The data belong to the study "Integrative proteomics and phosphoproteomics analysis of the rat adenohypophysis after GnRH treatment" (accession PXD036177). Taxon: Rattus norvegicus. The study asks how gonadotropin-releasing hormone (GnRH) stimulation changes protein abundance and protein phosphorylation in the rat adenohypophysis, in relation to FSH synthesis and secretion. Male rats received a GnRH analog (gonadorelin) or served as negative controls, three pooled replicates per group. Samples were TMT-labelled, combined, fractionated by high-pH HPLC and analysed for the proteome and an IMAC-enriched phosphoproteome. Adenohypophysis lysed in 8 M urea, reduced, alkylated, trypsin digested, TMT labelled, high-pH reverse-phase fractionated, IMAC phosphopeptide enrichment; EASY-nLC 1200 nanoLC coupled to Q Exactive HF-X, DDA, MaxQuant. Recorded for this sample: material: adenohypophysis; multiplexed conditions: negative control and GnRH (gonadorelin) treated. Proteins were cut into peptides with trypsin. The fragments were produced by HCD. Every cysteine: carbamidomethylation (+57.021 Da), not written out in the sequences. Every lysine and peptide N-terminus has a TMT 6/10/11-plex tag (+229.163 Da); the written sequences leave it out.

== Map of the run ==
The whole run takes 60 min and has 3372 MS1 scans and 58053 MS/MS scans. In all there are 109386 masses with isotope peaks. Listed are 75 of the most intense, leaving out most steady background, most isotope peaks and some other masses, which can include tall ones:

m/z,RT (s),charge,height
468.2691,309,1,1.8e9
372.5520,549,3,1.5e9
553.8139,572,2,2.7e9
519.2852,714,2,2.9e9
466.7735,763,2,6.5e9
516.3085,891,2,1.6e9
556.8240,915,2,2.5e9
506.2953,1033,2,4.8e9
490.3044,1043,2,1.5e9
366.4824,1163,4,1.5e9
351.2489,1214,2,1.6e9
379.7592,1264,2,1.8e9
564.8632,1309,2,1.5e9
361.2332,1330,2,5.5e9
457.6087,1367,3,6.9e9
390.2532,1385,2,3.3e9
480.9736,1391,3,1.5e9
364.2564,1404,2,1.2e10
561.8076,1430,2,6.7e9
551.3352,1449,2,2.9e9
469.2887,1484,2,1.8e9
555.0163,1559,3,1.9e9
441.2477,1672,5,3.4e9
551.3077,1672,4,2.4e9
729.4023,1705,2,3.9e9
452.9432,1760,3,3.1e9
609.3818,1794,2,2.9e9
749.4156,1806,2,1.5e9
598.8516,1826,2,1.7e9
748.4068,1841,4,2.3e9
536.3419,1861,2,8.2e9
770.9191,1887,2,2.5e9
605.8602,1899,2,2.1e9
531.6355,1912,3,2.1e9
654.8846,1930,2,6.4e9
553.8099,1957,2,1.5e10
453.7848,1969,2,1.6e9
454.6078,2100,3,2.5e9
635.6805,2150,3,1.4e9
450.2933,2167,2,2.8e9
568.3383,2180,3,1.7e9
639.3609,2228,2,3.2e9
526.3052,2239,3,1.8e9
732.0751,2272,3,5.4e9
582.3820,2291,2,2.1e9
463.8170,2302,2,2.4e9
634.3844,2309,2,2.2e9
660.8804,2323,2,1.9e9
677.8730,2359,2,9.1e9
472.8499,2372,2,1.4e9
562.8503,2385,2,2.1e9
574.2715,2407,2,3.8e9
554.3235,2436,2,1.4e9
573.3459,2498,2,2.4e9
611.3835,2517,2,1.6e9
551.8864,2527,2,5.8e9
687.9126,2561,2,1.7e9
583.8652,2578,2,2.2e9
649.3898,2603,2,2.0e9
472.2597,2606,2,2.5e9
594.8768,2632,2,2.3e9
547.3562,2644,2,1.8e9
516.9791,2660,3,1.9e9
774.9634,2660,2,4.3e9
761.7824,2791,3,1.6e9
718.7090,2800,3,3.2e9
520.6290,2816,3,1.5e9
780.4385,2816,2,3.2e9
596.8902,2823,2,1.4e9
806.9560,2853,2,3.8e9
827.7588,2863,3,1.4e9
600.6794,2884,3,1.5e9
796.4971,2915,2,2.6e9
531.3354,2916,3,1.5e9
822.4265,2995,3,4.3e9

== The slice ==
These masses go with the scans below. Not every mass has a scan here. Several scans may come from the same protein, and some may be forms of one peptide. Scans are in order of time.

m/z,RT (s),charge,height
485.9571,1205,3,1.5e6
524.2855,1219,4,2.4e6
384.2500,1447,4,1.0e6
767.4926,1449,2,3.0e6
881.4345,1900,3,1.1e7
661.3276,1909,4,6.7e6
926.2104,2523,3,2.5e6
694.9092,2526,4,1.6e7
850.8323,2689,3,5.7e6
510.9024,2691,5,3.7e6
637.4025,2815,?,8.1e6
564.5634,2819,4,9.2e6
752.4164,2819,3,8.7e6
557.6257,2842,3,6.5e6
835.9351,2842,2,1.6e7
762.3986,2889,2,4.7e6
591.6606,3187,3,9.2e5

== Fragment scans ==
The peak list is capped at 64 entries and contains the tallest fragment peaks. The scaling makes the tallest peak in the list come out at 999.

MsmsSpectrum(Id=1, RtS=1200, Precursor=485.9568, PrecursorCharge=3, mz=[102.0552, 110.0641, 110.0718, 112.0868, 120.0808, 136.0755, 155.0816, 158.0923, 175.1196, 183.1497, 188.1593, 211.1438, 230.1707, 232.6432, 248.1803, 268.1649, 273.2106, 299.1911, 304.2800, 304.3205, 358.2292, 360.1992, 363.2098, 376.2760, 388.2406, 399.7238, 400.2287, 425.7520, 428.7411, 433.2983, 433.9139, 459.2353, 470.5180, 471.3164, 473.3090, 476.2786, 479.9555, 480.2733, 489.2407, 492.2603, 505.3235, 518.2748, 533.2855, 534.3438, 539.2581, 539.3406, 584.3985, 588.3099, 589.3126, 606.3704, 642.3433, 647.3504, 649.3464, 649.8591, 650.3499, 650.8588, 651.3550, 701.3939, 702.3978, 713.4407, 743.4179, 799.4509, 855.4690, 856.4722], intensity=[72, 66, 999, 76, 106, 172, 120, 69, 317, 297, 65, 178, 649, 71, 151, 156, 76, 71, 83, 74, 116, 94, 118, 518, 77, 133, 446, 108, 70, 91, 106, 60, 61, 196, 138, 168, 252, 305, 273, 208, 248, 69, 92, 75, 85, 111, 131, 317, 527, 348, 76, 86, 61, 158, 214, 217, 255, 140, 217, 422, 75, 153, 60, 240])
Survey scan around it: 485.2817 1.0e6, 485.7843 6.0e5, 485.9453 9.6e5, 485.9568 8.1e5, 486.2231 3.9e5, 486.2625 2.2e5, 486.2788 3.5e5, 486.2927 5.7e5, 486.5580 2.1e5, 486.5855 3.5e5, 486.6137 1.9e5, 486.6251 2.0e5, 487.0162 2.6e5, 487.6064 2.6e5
Proposed sequence: QIIEHTEK (confidence 99%)
Source protein: Diacylglycerol kinase (Dgkd, A0ABK0M875)
Assigned peaks: 376.28 is y1; 505.32 is y2; 606.37 is y3; 743.42 is y4; 358.23 is b1; 471.32 is b2; 584.40 is b3; 713.44 is b4; 425.75 is b5(2+); 476.28 is b6(2+); 363.21 is y4-H2O(2+); 479.96 is prec-H2O(3+); 480.27 is prec-NH3(3+); 102.06 is imm(E); 110.07 is imm(H); 230.17 is cleaved tag

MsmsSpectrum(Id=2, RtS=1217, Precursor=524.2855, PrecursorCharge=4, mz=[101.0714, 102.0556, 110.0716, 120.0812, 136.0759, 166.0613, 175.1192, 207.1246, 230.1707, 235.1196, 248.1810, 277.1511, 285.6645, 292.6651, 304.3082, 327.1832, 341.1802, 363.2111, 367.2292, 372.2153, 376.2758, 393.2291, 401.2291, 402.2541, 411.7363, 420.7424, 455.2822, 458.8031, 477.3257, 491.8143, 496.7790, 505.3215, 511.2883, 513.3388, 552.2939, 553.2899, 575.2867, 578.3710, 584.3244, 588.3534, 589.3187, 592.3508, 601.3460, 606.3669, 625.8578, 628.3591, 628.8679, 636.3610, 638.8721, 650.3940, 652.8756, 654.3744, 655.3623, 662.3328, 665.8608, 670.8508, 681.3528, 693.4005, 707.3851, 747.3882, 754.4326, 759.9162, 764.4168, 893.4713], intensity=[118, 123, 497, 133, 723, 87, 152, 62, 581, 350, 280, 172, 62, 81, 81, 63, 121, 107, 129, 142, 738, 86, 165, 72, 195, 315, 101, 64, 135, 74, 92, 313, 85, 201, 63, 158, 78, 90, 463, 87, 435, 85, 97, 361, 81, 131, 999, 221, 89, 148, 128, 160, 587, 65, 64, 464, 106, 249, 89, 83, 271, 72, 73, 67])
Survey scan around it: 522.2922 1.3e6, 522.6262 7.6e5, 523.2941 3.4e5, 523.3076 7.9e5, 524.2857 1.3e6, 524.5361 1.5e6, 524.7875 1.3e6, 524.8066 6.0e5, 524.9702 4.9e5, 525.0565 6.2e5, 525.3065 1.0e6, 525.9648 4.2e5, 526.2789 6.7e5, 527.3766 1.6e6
Proposed sequence: HADQYKEQMEK (confidence 99%)
Source protein: Myosin-10 (Myh10, Q9JLT0)
Assigned peaks: 376.28 is y1; 505.32 is y2; 636.36 is y3; 764.42 is y4; 893.47 is y5; 625.86 is y6(2+); 707.39 is y7(2+); 367.23 is b1; 553.29 is b3; 277.15 is b3(2+); 681.35 is b4; 341.18 is b4(2+); 601.35 is b6(2+); 401.23 is b6(3+); 665.86 is b7(2+); 747.39 is y4-NH3; 101.07 is imm(Q); 102.06 is imm(E); 110.07 is imm(H); 136.08 is imm(Y); 230.17 is cleaved tag

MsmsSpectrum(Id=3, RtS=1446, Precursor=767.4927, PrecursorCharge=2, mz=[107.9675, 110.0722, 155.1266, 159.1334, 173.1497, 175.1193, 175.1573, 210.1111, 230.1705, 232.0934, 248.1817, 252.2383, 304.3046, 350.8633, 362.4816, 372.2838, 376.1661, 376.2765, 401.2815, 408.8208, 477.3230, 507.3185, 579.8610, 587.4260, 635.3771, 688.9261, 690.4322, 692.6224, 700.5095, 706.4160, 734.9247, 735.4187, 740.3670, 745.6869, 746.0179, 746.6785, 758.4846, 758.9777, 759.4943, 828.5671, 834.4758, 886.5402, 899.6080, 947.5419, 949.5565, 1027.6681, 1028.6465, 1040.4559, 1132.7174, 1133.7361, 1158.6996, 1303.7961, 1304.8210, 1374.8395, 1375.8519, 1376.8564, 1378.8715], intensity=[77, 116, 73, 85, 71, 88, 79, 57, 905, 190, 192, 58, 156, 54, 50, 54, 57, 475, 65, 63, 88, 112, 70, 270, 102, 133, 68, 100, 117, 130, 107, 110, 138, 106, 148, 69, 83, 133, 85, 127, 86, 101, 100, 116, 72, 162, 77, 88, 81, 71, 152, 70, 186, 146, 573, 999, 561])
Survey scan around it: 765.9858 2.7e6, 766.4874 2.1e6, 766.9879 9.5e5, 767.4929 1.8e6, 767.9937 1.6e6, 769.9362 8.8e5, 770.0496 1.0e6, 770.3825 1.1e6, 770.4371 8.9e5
Proposed sequence: KLQAQMK (confidence 99%)
Source protein: Myosin-10 (Myh10, Q9JLT0) (or a close relative)
Assigned peaks: 376.28 is y1; 507.32 is y2; 635.38 is y3; 706.42 is y4; 834.48 is y5; 947.54 is y6; 587.43 is b1; 700.51 is b2; 828.57 is b3; 899.61 is b4; 1027.67 is b5; 1158.70 is b6; 579.86 is b6(2+); 758.48 is prec-H2O(2+); 758.98 is prec-NH3(2+); 230.17 is cleaved tag

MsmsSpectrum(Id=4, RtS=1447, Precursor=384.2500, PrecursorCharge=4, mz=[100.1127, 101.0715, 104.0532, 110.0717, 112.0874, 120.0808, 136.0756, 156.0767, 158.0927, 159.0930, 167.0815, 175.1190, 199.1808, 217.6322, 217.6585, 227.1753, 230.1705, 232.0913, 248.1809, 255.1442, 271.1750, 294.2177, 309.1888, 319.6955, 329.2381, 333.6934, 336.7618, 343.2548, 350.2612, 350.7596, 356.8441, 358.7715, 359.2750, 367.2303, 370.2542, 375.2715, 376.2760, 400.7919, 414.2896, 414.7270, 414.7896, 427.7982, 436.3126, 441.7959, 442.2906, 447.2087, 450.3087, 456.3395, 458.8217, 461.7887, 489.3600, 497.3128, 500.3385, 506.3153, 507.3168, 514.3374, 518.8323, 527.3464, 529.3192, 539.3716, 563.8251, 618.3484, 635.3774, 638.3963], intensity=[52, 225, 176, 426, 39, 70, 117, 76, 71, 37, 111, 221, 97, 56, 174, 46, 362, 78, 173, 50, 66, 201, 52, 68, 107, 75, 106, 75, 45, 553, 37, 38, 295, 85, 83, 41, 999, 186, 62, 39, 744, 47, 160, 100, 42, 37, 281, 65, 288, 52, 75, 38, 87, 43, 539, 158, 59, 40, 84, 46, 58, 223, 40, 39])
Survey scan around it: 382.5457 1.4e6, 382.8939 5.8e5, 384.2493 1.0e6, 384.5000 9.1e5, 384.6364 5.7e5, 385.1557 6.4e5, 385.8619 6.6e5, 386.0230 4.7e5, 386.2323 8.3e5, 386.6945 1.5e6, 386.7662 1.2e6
The same neutral mass as scan 3, at another charge and at about the same time. Shared peaks include that scan's y1, y2 and y3.
Proposed sequence: KLQAQMK (confidence 99%)
Source protein: Myosin-10 (Myh10, Q9JLT0) (or a close relative)
Assigned peaks: 376.28 is y1; 507.32 is y2; 635.38 is y3; 294.22 is b1(2+); 350.76 is b2(2+); 414.79 is b3(2+); 450.31 is b4(2+); 514.34 is b5(2+); 618.35 is y3-NH3; 441.80 is b4-NH3(2+); 101.07 is imm(Q); 104.05 is imm(M); 230.17 is cleaved tag

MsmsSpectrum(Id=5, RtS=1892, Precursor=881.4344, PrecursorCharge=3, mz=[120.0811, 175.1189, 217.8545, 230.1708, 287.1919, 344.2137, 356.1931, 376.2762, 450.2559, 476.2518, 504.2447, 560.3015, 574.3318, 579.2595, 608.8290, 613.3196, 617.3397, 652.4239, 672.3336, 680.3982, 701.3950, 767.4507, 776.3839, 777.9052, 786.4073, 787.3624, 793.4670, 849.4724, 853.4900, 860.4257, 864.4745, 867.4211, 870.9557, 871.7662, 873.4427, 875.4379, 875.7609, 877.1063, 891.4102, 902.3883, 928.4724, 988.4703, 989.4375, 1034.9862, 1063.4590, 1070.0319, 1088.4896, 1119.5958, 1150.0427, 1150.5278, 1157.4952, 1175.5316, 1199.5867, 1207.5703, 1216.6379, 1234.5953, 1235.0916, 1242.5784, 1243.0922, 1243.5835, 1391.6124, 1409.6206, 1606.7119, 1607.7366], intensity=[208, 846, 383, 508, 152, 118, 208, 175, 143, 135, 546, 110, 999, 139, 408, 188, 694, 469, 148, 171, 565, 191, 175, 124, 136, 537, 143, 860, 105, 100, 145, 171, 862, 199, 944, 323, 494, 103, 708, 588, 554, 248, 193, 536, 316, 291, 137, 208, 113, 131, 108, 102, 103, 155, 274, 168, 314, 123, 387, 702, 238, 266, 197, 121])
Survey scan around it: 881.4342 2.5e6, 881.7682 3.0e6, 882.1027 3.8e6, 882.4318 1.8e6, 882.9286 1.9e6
Proposed sequence: GGCPADDSVSFSPPPRPDAASVAR (confidence 99%)
Source protein: Transforming growth factor beta receptor 3 like (Tgfbr3l, A0ABK0M4B4)
Assigned peaks: 175.12 is y1; 574.33 is y6; 786.41 is y8; 617.34 is y12(2+); 777.91 is y15(2+); 870.96 is y17(2+); 928.47 is y18(2+); 1070.03 is y21(2+); 1150.04 is y22(2+); 287.19 is b1; 344.21 is b2; 504.24 is b3; 672.33 is b5; 787.36 is b6; 902.39 is b7; 1088.49 is b9; 1175.53 is b10; 1409.62 is b12; 1034.99 is b18(2+); 1234.60 is b23(2+); 1119.60 is y11-NH3; 560.30 is y11-NH3(2+); 1216.64 is y12-NH3; 608.83 is y12-NH3(2+); 1391.61 is b12-H2O; 476.25 is a3; 875.44 is prec-H2O(3+); 875.76 is prec-NH3(3+); 120.08 is imm(F); 230.17 is cleaved tag; 1235.09 is b23(2+) iso1

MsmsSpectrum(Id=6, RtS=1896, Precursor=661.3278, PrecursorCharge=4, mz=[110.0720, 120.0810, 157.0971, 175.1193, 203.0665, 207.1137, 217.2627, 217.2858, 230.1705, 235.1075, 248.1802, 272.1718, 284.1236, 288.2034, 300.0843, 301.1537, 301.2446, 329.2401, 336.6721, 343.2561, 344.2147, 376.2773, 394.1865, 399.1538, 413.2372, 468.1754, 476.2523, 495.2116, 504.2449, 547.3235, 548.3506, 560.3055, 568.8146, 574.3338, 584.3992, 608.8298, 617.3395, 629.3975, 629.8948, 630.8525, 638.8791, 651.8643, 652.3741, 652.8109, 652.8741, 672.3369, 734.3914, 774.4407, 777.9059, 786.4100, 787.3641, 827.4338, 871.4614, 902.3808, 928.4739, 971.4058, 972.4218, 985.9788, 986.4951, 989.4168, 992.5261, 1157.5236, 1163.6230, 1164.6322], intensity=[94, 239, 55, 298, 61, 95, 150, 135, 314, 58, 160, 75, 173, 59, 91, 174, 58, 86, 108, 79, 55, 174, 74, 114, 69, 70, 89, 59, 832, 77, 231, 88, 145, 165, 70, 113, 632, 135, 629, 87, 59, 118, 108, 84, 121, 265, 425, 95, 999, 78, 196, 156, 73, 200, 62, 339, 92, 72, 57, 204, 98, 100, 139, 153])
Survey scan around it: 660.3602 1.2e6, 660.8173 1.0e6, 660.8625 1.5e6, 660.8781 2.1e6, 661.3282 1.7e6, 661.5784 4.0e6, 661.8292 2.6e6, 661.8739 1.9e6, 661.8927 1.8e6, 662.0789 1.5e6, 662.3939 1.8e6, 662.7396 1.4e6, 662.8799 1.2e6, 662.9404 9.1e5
The same neutral mass as scan 5, in a different charge state and at about the same time. The peaks in common include that scan's b6, b7, y1, y6, y8, y12(2+), y15(2+) and y18(2+).
Proposed sequence: GGCPADDSVSFSPPPRPDAASVAR (confidence 99%)
Source protein: Transforming growth factor beta receptor 3 like (Tgfbr3l, A0ABK0M4B4)
Assigned peaks: 175.12 is y1; 574.33 is y6; 786.41 is y8; 568.81 is y11(2+); 617.34 is y12(2+); 734.39 is y14(2+); 777.91 is y15(2+); 827.43 is y16(2+); 928.47 is y18(2+); 985.98 is y19(2+); 344.21 is b2; 504.24 is b3; 672.34 is b5; 787.36 is b6; 902.38 is b7; 989.42 is b8; 336.67 is y7-NH3(2+); 560.31 is y11-NH3(2+); 608.83 is y12-NH3(2+); 971.41 is b8-H2O; 1157.52 is b10-H2O; 476.25 is a3; 203.07 is internal DS; 207.11 is internal SF-CO; 235.11 is internal SF; 284.12 is internal PAD; 399.15 is internal PADD; 120.08 is imm(F); 230.17 is cleaved tag

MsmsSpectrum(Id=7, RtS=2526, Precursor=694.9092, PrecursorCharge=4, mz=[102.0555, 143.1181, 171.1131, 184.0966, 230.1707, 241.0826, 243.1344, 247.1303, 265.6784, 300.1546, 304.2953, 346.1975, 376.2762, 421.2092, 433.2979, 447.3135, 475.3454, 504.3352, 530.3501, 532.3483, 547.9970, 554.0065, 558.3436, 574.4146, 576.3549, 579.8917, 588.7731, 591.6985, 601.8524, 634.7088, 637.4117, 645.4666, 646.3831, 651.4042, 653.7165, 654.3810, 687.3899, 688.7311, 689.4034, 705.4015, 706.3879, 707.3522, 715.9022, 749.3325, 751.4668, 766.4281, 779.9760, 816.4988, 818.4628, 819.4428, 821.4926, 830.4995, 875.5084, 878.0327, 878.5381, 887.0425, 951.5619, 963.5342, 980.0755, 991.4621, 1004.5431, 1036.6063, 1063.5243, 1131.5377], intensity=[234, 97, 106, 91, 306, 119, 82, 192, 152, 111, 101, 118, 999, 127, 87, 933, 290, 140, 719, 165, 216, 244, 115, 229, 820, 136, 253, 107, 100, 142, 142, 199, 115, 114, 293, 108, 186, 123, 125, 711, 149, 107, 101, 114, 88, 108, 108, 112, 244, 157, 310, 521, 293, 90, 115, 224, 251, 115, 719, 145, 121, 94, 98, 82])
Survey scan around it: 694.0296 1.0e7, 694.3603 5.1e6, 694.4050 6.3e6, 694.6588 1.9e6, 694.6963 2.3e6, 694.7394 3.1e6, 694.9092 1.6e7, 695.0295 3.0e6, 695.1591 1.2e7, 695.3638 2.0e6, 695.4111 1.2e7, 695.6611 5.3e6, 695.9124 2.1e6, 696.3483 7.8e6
Proposed sequence: KKVDDDLGTIEGLEEAK (confidence 99%)
Source protein: Myosin-10 (Myh10, Q9JLT0)
Assigned peaks: 376.28 is y1; 447.31 is y2; 576.35 is y3; 705.40 is y4; 875.51 is y6; 1004.54 is y7; 579.89 is b4(2+); 637.41 is b5(2+); 751.47 is b7(2+); 779.98 is b8(2+); 830.50 is b9(2+); 554.01 is b9(3+); 887.04 is b10(2+); 591.70 is b10(3+); 951.56 is b11(2+); 634.71 is b11(3+); 980.08 is b12(2+); 653.72 is b12(3+); 1036.61 is b13(2+); 558.34 is y3-H2O; 687.39 is y4-H2O; 821.49 is b9-H2O(2+); 878.03 is b10-H2O(2+); 878.54 is b10-NH3(2+); 143.12 is internal LG-CO; 171.11 is internal LG; 243.13 is internal IE; 300.15 is internal IEG; 102.06 is imm(E); 230.17 is cleaved tag

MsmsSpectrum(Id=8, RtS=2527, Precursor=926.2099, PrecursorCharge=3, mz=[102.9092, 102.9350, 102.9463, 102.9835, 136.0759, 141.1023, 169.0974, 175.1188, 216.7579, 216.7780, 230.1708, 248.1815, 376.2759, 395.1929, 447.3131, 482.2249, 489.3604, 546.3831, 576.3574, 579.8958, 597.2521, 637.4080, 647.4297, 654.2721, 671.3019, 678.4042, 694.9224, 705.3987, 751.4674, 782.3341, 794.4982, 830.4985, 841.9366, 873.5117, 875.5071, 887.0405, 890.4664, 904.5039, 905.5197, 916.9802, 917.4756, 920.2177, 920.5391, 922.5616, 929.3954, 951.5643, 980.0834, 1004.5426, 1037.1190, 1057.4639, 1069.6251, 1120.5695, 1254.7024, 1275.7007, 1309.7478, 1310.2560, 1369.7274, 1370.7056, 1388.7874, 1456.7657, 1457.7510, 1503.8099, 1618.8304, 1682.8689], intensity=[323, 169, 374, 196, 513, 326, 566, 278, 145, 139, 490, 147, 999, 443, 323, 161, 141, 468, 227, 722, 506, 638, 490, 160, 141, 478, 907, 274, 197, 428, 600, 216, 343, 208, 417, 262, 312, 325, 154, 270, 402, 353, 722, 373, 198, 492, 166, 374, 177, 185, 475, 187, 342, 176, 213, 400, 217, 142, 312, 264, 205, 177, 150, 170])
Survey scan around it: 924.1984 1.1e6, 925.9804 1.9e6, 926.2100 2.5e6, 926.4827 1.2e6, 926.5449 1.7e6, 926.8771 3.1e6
The same neutral mass as scan 7, in a different charge state and at about the same time. Shared peaks include scan 7's b11(2+), b12(2+), y1, y2, y3, y4, y6 and y7.
Proposed sequence: KKVDDDLGTIEGLEEAK (confidence 99%)
Source protein: Myosin-10 (Myh10, Q9JLT0)
Assigned peaks: 376.28 is y1; 447.31 is y2; 576.36 is y3; 705.40 is y4; 875.51 is y6; 1004.54 is y7; 1275.70 is y10; 1388.79 is y11; 1503.81 is y12; 1618.83 is y13; 916.98 is y15(2+); 579.90 is b4(2+); 637.41 is b5(2+); 694.92 is b6(2+); 751.47 is b7(2+); 830.50 is b9(2+); 887.04 is b10(2+); 951.56 is b11(2+); 980.08 is b12(2+); 920.54 is prec-NH3(3+); 230.17 is cleaved tag; 917.48 is y15(2+) iso1

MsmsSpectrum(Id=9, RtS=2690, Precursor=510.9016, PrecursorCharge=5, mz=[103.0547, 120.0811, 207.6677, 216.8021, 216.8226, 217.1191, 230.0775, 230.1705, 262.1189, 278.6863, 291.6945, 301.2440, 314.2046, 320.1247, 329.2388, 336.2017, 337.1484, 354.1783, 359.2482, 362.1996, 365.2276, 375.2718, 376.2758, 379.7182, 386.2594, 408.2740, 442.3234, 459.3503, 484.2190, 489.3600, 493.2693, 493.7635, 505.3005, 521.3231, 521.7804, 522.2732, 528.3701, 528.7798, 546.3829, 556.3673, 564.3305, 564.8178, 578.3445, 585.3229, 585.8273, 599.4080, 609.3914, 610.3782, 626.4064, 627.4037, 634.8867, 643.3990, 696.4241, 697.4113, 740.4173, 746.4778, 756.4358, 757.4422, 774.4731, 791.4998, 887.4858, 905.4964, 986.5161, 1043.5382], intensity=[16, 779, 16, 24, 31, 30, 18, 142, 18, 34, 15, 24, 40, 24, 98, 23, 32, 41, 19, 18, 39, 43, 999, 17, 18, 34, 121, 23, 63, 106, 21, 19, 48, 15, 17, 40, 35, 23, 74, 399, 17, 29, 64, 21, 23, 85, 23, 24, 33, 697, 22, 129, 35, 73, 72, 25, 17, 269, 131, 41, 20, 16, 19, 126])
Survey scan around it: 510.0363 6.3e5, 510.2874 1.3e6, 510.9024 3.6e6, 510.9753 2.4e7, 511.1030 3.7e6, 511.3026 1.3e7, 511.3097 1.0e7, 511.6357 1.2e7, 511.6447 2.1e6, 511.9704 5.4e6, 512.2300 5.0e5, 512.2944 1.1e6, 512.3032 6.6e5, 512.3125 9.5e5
Proposed sequence: DLKPENILLDEEGHIK (confidence 98%)
Source protein: Ribosomal protein S6 kinase alpha-1 (Rps6ka1, Q63531)
Assigned peaks: 376.28 is y1; 489.36 is y2; 528.78 is y7(2+); 585.32 is y8(2+); 408.27 is b3(2+); 521.32 is b5(2+); 578.34 is b6(2+); 634.89 is b7(2+); 359.25 is y1-NH3; 609.39 is y3-NH3; 230.17 is cleaved tag; 585.83 is y8(2+) iso1

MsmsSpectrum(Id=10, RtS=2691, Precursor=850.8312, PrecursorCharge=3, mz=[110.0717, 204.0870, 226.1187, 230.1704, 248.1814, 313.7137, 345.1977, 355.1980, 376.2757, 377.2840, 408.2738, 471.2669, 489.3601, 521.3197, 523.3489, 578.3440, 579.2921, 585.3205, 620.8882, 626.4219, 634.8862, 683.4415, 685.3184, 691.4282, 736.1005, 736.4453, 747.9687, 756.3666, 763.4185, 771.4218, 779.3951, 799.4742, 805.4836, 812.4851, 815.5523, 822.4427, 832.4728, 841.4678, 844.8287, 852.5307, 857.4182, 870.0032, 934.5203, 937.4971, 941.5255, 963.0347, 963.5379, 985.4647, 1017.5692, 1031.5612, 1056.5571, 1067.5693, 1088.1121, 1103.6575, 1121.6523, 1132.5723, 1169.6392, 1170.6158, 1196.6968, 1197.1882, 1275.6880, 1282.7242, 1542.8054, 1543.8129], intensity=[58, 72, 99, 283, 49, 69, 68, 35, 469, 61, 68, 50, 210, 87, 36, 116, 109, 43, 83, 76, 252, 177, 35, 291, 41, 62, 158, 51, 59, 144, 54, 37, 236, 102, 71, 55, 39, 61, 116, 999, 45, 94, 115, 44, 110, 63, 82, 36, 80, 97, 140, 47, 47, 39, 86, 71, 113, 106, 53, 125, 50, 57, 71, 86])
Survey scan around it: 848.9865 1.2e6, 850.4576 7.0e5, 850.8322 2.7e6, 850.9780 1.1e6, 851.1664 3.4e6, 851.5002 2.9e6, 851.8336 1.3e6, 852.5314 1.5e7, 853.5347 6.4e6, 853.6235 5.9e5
The same neutral mass as scan 9, in a different charge state and at about the same time. The peaks in common include that scan's b3(2+), b5(2+), b6(2+), b7(2+), y1, y2 and y8(2+).
Proposed sequence: DLKPENILLDEEGHIK (confidence 99%)
Source protein: Ribosomal protein S6 kinase alpha-1 (Rps6ka1, Q63531)
Assigned peaks: 376.28 is y1; 489.36 is y2; 626.42 is y3; 313.71 is y3(2+); 683.44 is y4; 812.49 is y5; 941.53 is y6; 471.27 is y6(2+); 1056.56 is y7; 1169.64 is y8; 585.32 is y8(2+); 1282.72 is y9; 1103.66 is y15(2+); 736.10 is y15(3+); 345.20 is b1; 408.27 is b3(2+); 521.32 is b5(2+); 578.34 is b6(2+); 634.89 is b7(2+); 691.43 is b8(2+); 747.97 is b9(2+); 805.48 is b10(2+); 870.00 is b11(2+); 934.52 is b12(2+); 963.03 is b13(2+); 1031.56 is b14(2+); 1088.11 is b15(2+); 844.83 is prec-H2O(3+); 110.07 is imm(H); 230.17 is cleaved tag; 963.54 is b13(2+) iso1

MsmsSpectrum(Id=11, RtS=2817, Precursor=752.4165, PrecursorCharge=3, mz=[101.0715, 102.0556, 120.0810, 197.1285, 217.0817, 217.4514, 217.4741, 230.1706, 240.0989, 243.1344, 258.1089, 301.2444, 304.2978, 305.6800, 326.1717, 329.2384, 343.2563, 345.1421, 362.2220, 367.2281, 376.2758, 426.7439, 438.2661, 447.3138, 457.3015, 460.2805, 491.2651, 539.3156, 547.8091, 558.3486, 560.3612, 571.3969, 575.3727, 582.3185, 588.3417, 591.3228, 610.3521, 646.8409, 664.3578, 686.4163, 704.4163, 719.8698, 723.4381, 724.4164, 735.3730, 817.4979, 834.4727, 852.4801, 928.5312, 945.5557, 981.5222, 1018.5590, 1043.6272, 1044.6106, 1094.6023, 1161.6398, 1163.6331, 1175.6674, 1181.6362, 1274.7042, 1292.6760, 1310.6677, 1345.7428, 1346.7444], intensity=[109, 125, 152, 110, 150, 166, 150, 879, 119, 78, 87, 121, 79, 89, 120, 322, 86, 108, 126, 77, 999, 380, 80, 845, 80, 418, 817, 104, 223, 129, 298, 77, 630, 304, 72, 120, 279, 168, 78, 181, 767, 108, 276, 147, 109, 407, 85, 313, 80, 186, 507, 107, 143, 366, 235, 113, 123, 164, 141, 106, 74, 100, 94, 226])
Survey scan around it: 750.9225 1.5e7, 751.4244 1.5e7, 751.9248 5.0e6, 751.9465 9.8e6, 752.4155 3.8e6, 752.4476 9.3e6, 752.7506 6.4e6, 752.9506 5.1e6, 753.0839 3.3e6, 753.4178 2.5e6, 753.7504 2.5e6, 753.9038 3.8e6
Proposed sequence: HATALEELSEQLEQAK (confidence 99%)
Source protein: Myosin-10 (Myh10, Q9JLT0)
Assigned peaks: 376.28 is y1; 447.31 is y2; 575.37 is y3; 704.42 is y4; 817.50 is y5; 945.56 is y6; 1161.64 is y8; 1274.70 is y9; 367.23 is b1; 438.27 is b2; 539.32 is b3; 610.35 is b4; 305.68 is b4(2+); 723.44 is b5; 362.22 is b5(2+); 852.48 is b6; 426.74 is b6(2+); 981.52 is b7; 491.27 is b7(2+); 1094.60 is b8; 547.81 is b8(2+); 1181.64 is b9; 591.32 is b9(2+); 1310.67 is b10; 719.87 is b11(2+); 558.35 is y3-NH3; 928.53 is y6-NH3; 834.47 is b6-H2O; 1163.63 is b9-H2O; 582.32 is b9-H2O(2+); 1292.68 is b10-H2O; 646.84 is b10-H2O(2+); 217.08 is internal SE; 240.10 is internal EQ-H2O; 243.13 is internal LE; 258.11 is internal EQ; 345.14 is internal SEQ; 101.07 is imm(Q); 102.06 is imm(E); 230.17 is cleaved tag

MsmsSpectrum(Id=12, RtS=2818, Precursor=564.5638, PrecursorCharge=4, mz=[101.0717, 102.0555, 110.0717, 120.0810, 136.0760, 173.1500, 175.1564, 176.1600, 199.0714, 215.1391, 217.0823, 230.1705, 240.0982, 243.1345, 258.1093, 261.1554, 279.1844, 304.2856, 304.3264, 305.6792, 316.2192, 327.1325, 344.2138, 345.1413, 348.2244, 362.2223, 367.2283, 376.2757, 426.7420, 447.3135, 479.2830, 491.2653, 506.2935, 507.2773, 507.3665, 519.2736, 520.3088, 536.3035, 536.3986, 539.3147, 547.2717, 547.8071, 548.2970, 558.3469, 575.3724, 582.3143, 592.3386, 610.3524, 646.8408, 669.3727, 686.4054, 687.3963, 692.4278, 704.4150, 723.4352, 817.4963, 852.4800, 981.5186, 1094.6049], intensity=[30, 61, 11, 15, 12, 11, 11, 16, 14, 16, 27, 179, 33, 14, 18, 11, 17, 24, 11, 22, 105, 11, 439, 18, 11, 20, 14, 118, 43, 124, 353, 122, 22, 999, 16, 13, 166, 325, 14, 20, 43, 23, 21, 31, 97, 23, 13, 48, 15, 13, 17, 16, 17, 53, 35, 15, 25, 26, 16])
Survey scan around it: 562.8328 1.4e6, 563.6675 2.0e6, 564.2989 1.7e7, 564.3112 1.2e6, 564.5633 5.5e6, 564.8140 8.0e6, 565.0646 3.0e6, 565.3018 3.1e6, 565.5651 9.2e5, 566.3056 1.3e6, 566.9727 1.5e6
The same neutral mass as scan 11, at another charge and at about the same time. The peaks in common include that scan's b7(2+), b8, b8(2+), y1, y2, y3, y4 and y5.
Proposed sequence: HATALEELSEQLEQAK (confidence 99%)
Source protein: Myosin-10 (Myh10, Q9JLT0)
Assigned peaks: 376.28 is y1; 447.31 is y2; 575.37 is y3; 704.42 is y4; 817.50 is y5; 367.23 is b1; 539.31 is b3; 610.35 is b4; 305.68 is b4(2+); 723.44 is b5; 362.22 is b5(2+); 852.48 is b6; 426.74 is b6(2+); 981.52 is b7; 491.27 is b7(2+); 1094.60 is b8; 547.81 is b8(2+); 558.35 is y3-NH3; 686.41 is y4-H2O; 261.16 is b3-H2O(2+); 592.34 is b4-H2O; 582.31 is b9-H2O(2+); 646.84 is b10-H2O(2+); 327.13 is internal SEQ-H2O; 345.14 is internal SEQ; 101.07 is imm(Q); 102.06 is imm(E); 110.07 is imm(H); 230.17 is cleaved tag

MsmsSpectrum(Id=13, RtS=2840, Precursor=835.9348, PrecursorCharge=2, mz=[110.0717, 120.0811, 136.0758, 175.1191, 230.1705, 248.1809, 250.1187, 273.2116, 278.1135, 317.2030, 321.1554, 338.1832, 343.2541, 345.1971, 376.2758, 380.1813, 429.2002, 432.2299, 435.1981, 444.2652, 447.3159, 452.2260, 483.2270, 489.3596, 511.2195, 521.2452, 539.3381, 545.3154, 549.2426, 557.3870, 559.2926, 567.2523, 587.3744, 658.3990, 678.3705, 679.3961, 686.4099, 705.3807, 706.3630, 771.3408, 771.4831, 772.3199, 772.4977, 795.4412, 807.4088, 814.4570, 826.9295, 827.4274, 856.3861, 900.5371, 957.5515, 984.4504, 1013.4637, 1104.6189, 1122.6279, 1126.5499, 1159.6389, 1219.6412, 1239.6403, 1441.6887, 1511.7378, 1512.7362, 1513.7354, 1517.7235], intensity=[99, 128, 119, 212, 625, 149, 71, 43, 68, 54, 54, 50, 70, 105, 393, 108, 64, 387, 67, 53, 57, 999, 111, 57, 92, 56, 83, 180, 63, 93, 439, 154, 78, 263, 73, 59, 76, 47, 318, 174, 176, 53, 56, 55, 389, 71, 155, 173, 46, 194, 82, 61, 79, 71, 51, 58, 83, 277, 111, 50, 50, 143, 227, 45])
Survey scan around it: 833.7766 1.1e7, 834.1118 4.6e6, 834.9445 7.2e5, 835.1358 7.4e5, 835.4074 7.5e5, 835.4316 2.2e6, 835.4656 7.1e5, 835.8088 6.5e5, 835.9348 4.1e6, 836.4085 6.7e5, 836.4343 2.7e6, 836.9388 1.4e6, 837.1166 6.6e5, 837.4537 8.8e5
Proposed sequence: SDLLLEGFN[Deamidated]NYR (confidence 99%)
Source protein: Myosin-10 (Myh10, Q9JLT0)
Assigned peaks: 175.12 is y1; 338.18 is y2; 452.23 is y3; 567.25 is y4; 771.34 is y6; 1013.46 is y8; 1126.55 is y9; 1239.64 is y10; 317.20 is b1; 432.23 is b2; 545.32 is b3; 658.40 is b4; 771.48 is b5; 957.55 is b7; 1104.62 is b8; 1219.64 is b9; 321.16 is y2-NH3; 435.20 is y3-NH3; 549.24 is y4-H2O; 826.93 is prec-H2O(2+); 827.43 is prec-NH3(2+); 250.12 is internal NY-CO; 278.11 is internal NY; 120.08 is imm(F); 136.08 is imm(Y); 230.17 is cleaved tag

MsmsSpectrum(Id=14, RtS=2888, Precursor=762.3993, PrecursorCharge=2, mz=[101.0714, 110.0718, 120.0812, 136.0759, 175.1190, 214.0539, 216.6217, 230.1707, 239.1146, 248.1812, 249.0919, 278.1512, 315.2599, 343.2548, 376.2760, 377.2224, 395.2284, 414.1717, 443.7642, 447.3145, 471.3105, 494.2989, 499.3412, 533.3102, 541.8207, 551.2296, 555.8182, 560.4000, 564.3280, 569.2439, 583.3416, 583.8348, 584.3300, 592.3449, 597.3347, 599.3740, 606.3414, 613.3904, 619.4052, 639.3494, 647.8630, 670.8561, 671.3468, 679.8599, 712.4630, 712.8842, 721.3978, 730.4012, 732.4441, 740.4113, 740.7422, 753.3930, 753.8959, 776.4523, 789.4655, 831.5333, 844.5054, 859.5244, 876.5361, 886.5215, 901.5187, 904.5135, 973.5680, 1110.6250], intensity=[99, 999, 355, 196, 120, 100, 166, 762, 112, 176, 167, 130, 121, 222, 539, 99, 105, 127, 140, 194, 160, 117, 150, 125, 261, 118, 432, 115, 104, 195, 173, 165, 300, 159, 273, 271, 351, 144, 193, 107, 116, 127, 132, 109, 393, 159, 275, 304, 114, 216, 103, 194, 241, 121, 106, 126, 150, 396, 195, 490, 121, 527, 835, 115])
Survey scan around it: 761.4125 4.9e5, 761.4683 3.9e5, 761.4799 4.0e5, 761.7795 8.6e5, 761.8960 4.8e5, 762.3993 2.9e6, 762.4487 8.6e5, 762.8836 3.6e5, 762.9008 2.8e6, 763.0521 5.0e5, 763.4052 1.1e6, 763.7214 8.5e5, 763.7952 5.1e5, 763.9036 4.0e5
Proposed sequence: LQQLFNHTM[Oxidation]F (confidence 99%)
Source protein: Myosin-10 (Myh10, Q9JLT0) (or a close relative)
Assigned peaks: 414.17 is y3; 551.23 is y4; 343.25 is b1; 471.31 is b2; 599.37 is b3; 712.46 is b4; 859.52 is b5; 973.57 is b6; 1110.63 is b7; 555.82 is b7(2+); 606.34 is b8(2+); 679.86 is b9(2+); 597.33 is b8-H2O(2+); 670.86 is b9-H2O(2+); 671.35 is b9-NH3(2+); 315.26 is a1; 831.53 is a5; 730.40 is prec-CH4SO(2+); 753.39 is prec-H2O(2+); 239.11 is internal HT; 249.09 is internal TM[Oxidation]; 101.07 is imm(Q); 110.07 is imm(H); 120.08 is imm(F); 230.17 is cleaved tag; 753.90 is prec-H2O(2+) iso1

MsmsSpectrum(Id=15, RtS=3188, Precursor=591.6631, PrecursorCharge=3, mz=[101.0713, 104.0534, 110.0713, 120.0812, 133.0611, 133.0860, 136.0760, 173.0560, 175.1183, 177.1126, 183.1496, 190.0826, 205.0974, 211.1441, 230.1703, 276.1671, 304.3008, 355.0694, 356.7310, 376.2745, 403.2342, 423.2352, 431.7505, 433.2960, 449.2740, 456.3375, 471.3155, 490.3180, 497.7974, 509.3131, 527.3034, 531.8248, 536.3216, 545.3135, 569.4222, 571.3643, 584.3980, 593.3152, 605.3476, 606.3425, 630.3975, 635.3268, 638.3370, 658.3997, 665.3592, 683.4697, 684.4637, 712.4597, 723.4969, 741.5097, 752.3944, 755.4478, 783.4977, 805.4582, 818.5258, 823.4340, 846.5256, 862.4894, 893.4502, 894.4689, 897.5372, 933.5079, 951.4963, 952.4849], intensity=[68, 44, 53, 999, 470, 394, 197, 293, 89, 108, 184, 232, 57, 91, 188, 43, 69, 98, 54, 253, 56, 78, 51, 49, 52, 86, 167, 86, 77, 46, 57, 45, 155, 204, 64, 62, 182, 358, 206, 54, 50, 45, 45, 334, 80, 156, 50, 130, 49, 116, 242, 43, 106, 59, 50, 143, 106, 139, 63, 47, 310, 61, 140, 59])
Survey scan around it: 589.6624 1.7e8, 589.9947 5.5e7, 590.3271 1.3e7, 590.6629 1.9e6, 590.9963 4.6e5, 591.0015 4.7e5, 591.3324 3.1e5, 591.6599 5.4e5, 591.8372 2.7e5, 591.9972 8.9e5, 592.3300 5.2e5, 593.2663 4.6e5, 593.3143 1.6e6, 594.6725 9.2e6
Proposed sequence: QLLQANPILESFGN (confidence 99%)
Source protein: Myosin-10 (Myh10, Q9JLT0)
Assigned peaks: 133.06 is y1; 190.08 is y2; 471.32 is b2; 584.40 is b3; 712.46 is b4; 783.50 is b5; 897.54 is b6; 173.06 is y2-NH3; 684.46 is a4; 101.07 is imm(Q); 120.08 is imm(F); 230.17 is cleaved tag

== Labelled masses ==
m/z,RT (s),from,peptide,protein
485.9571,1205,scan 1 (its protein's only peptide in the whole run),QIIEHTEK,Dgkd (rests on one peptide)
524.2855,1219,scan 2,HADQYKEQMEK,Myh10
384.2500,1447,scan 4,KLQAQMK,Myh10 (or a close relative)
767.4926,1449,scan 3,KLQAQMK,Myh10 (or a close relative)
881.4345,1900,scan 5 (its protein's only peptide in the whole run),GGCPADDSVSFSPPPRPDAASVAR,Tgfbr3l (rests on one peptide)
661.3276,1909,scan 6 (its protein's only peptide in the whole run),GGCPADDSVSFSPPPRPDAASVAR,Tgfbr3l (rests on one peptide)
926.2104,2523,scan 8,KKVDDDLGTIEGLEEAK,Myh10
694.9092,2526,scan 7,KKVDDDLGTIEGLEEAK,Myh10
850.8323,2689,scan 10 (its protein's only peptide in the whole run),DLKPENILLDEEGHIK,Rps6ka1 (rests on one peptide)
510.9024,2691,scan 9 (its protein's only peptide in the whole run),DLKPENILLDEEGHIK,Rps6ka1 (rests on one peptide)
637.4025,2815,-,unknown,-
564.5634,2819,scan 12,HATALEELSEQLEQAK,Myh10
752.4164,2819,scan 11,HATALEELSEQLEQAK,Myh10
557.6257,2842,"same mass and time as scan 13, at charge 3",SDLLLEGFN[Deamidated]NYR,Myh10
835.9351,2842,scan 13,SDLLLEGFN[Deamidated]NYR,Myh10
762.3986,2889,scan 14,LQQLFNHTM[Oxidation]F,Myh10 (or a close relative)
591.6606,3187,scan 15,QLLQANPILESFGN,Myh10

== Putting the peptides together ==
- Scans 2, 3, 4, 7, 8, 11, 12, 13, 14 and 15: 7 peptides of Myosin-10 (Myh10, Q9JLT0). These scans cover residues 217-230, 297-308, 483-492, 1201-1216, 1378-1394, 1649-1655 and 1864-1874 of its 1976 residues. 2 of the peptides could also come from a close relative.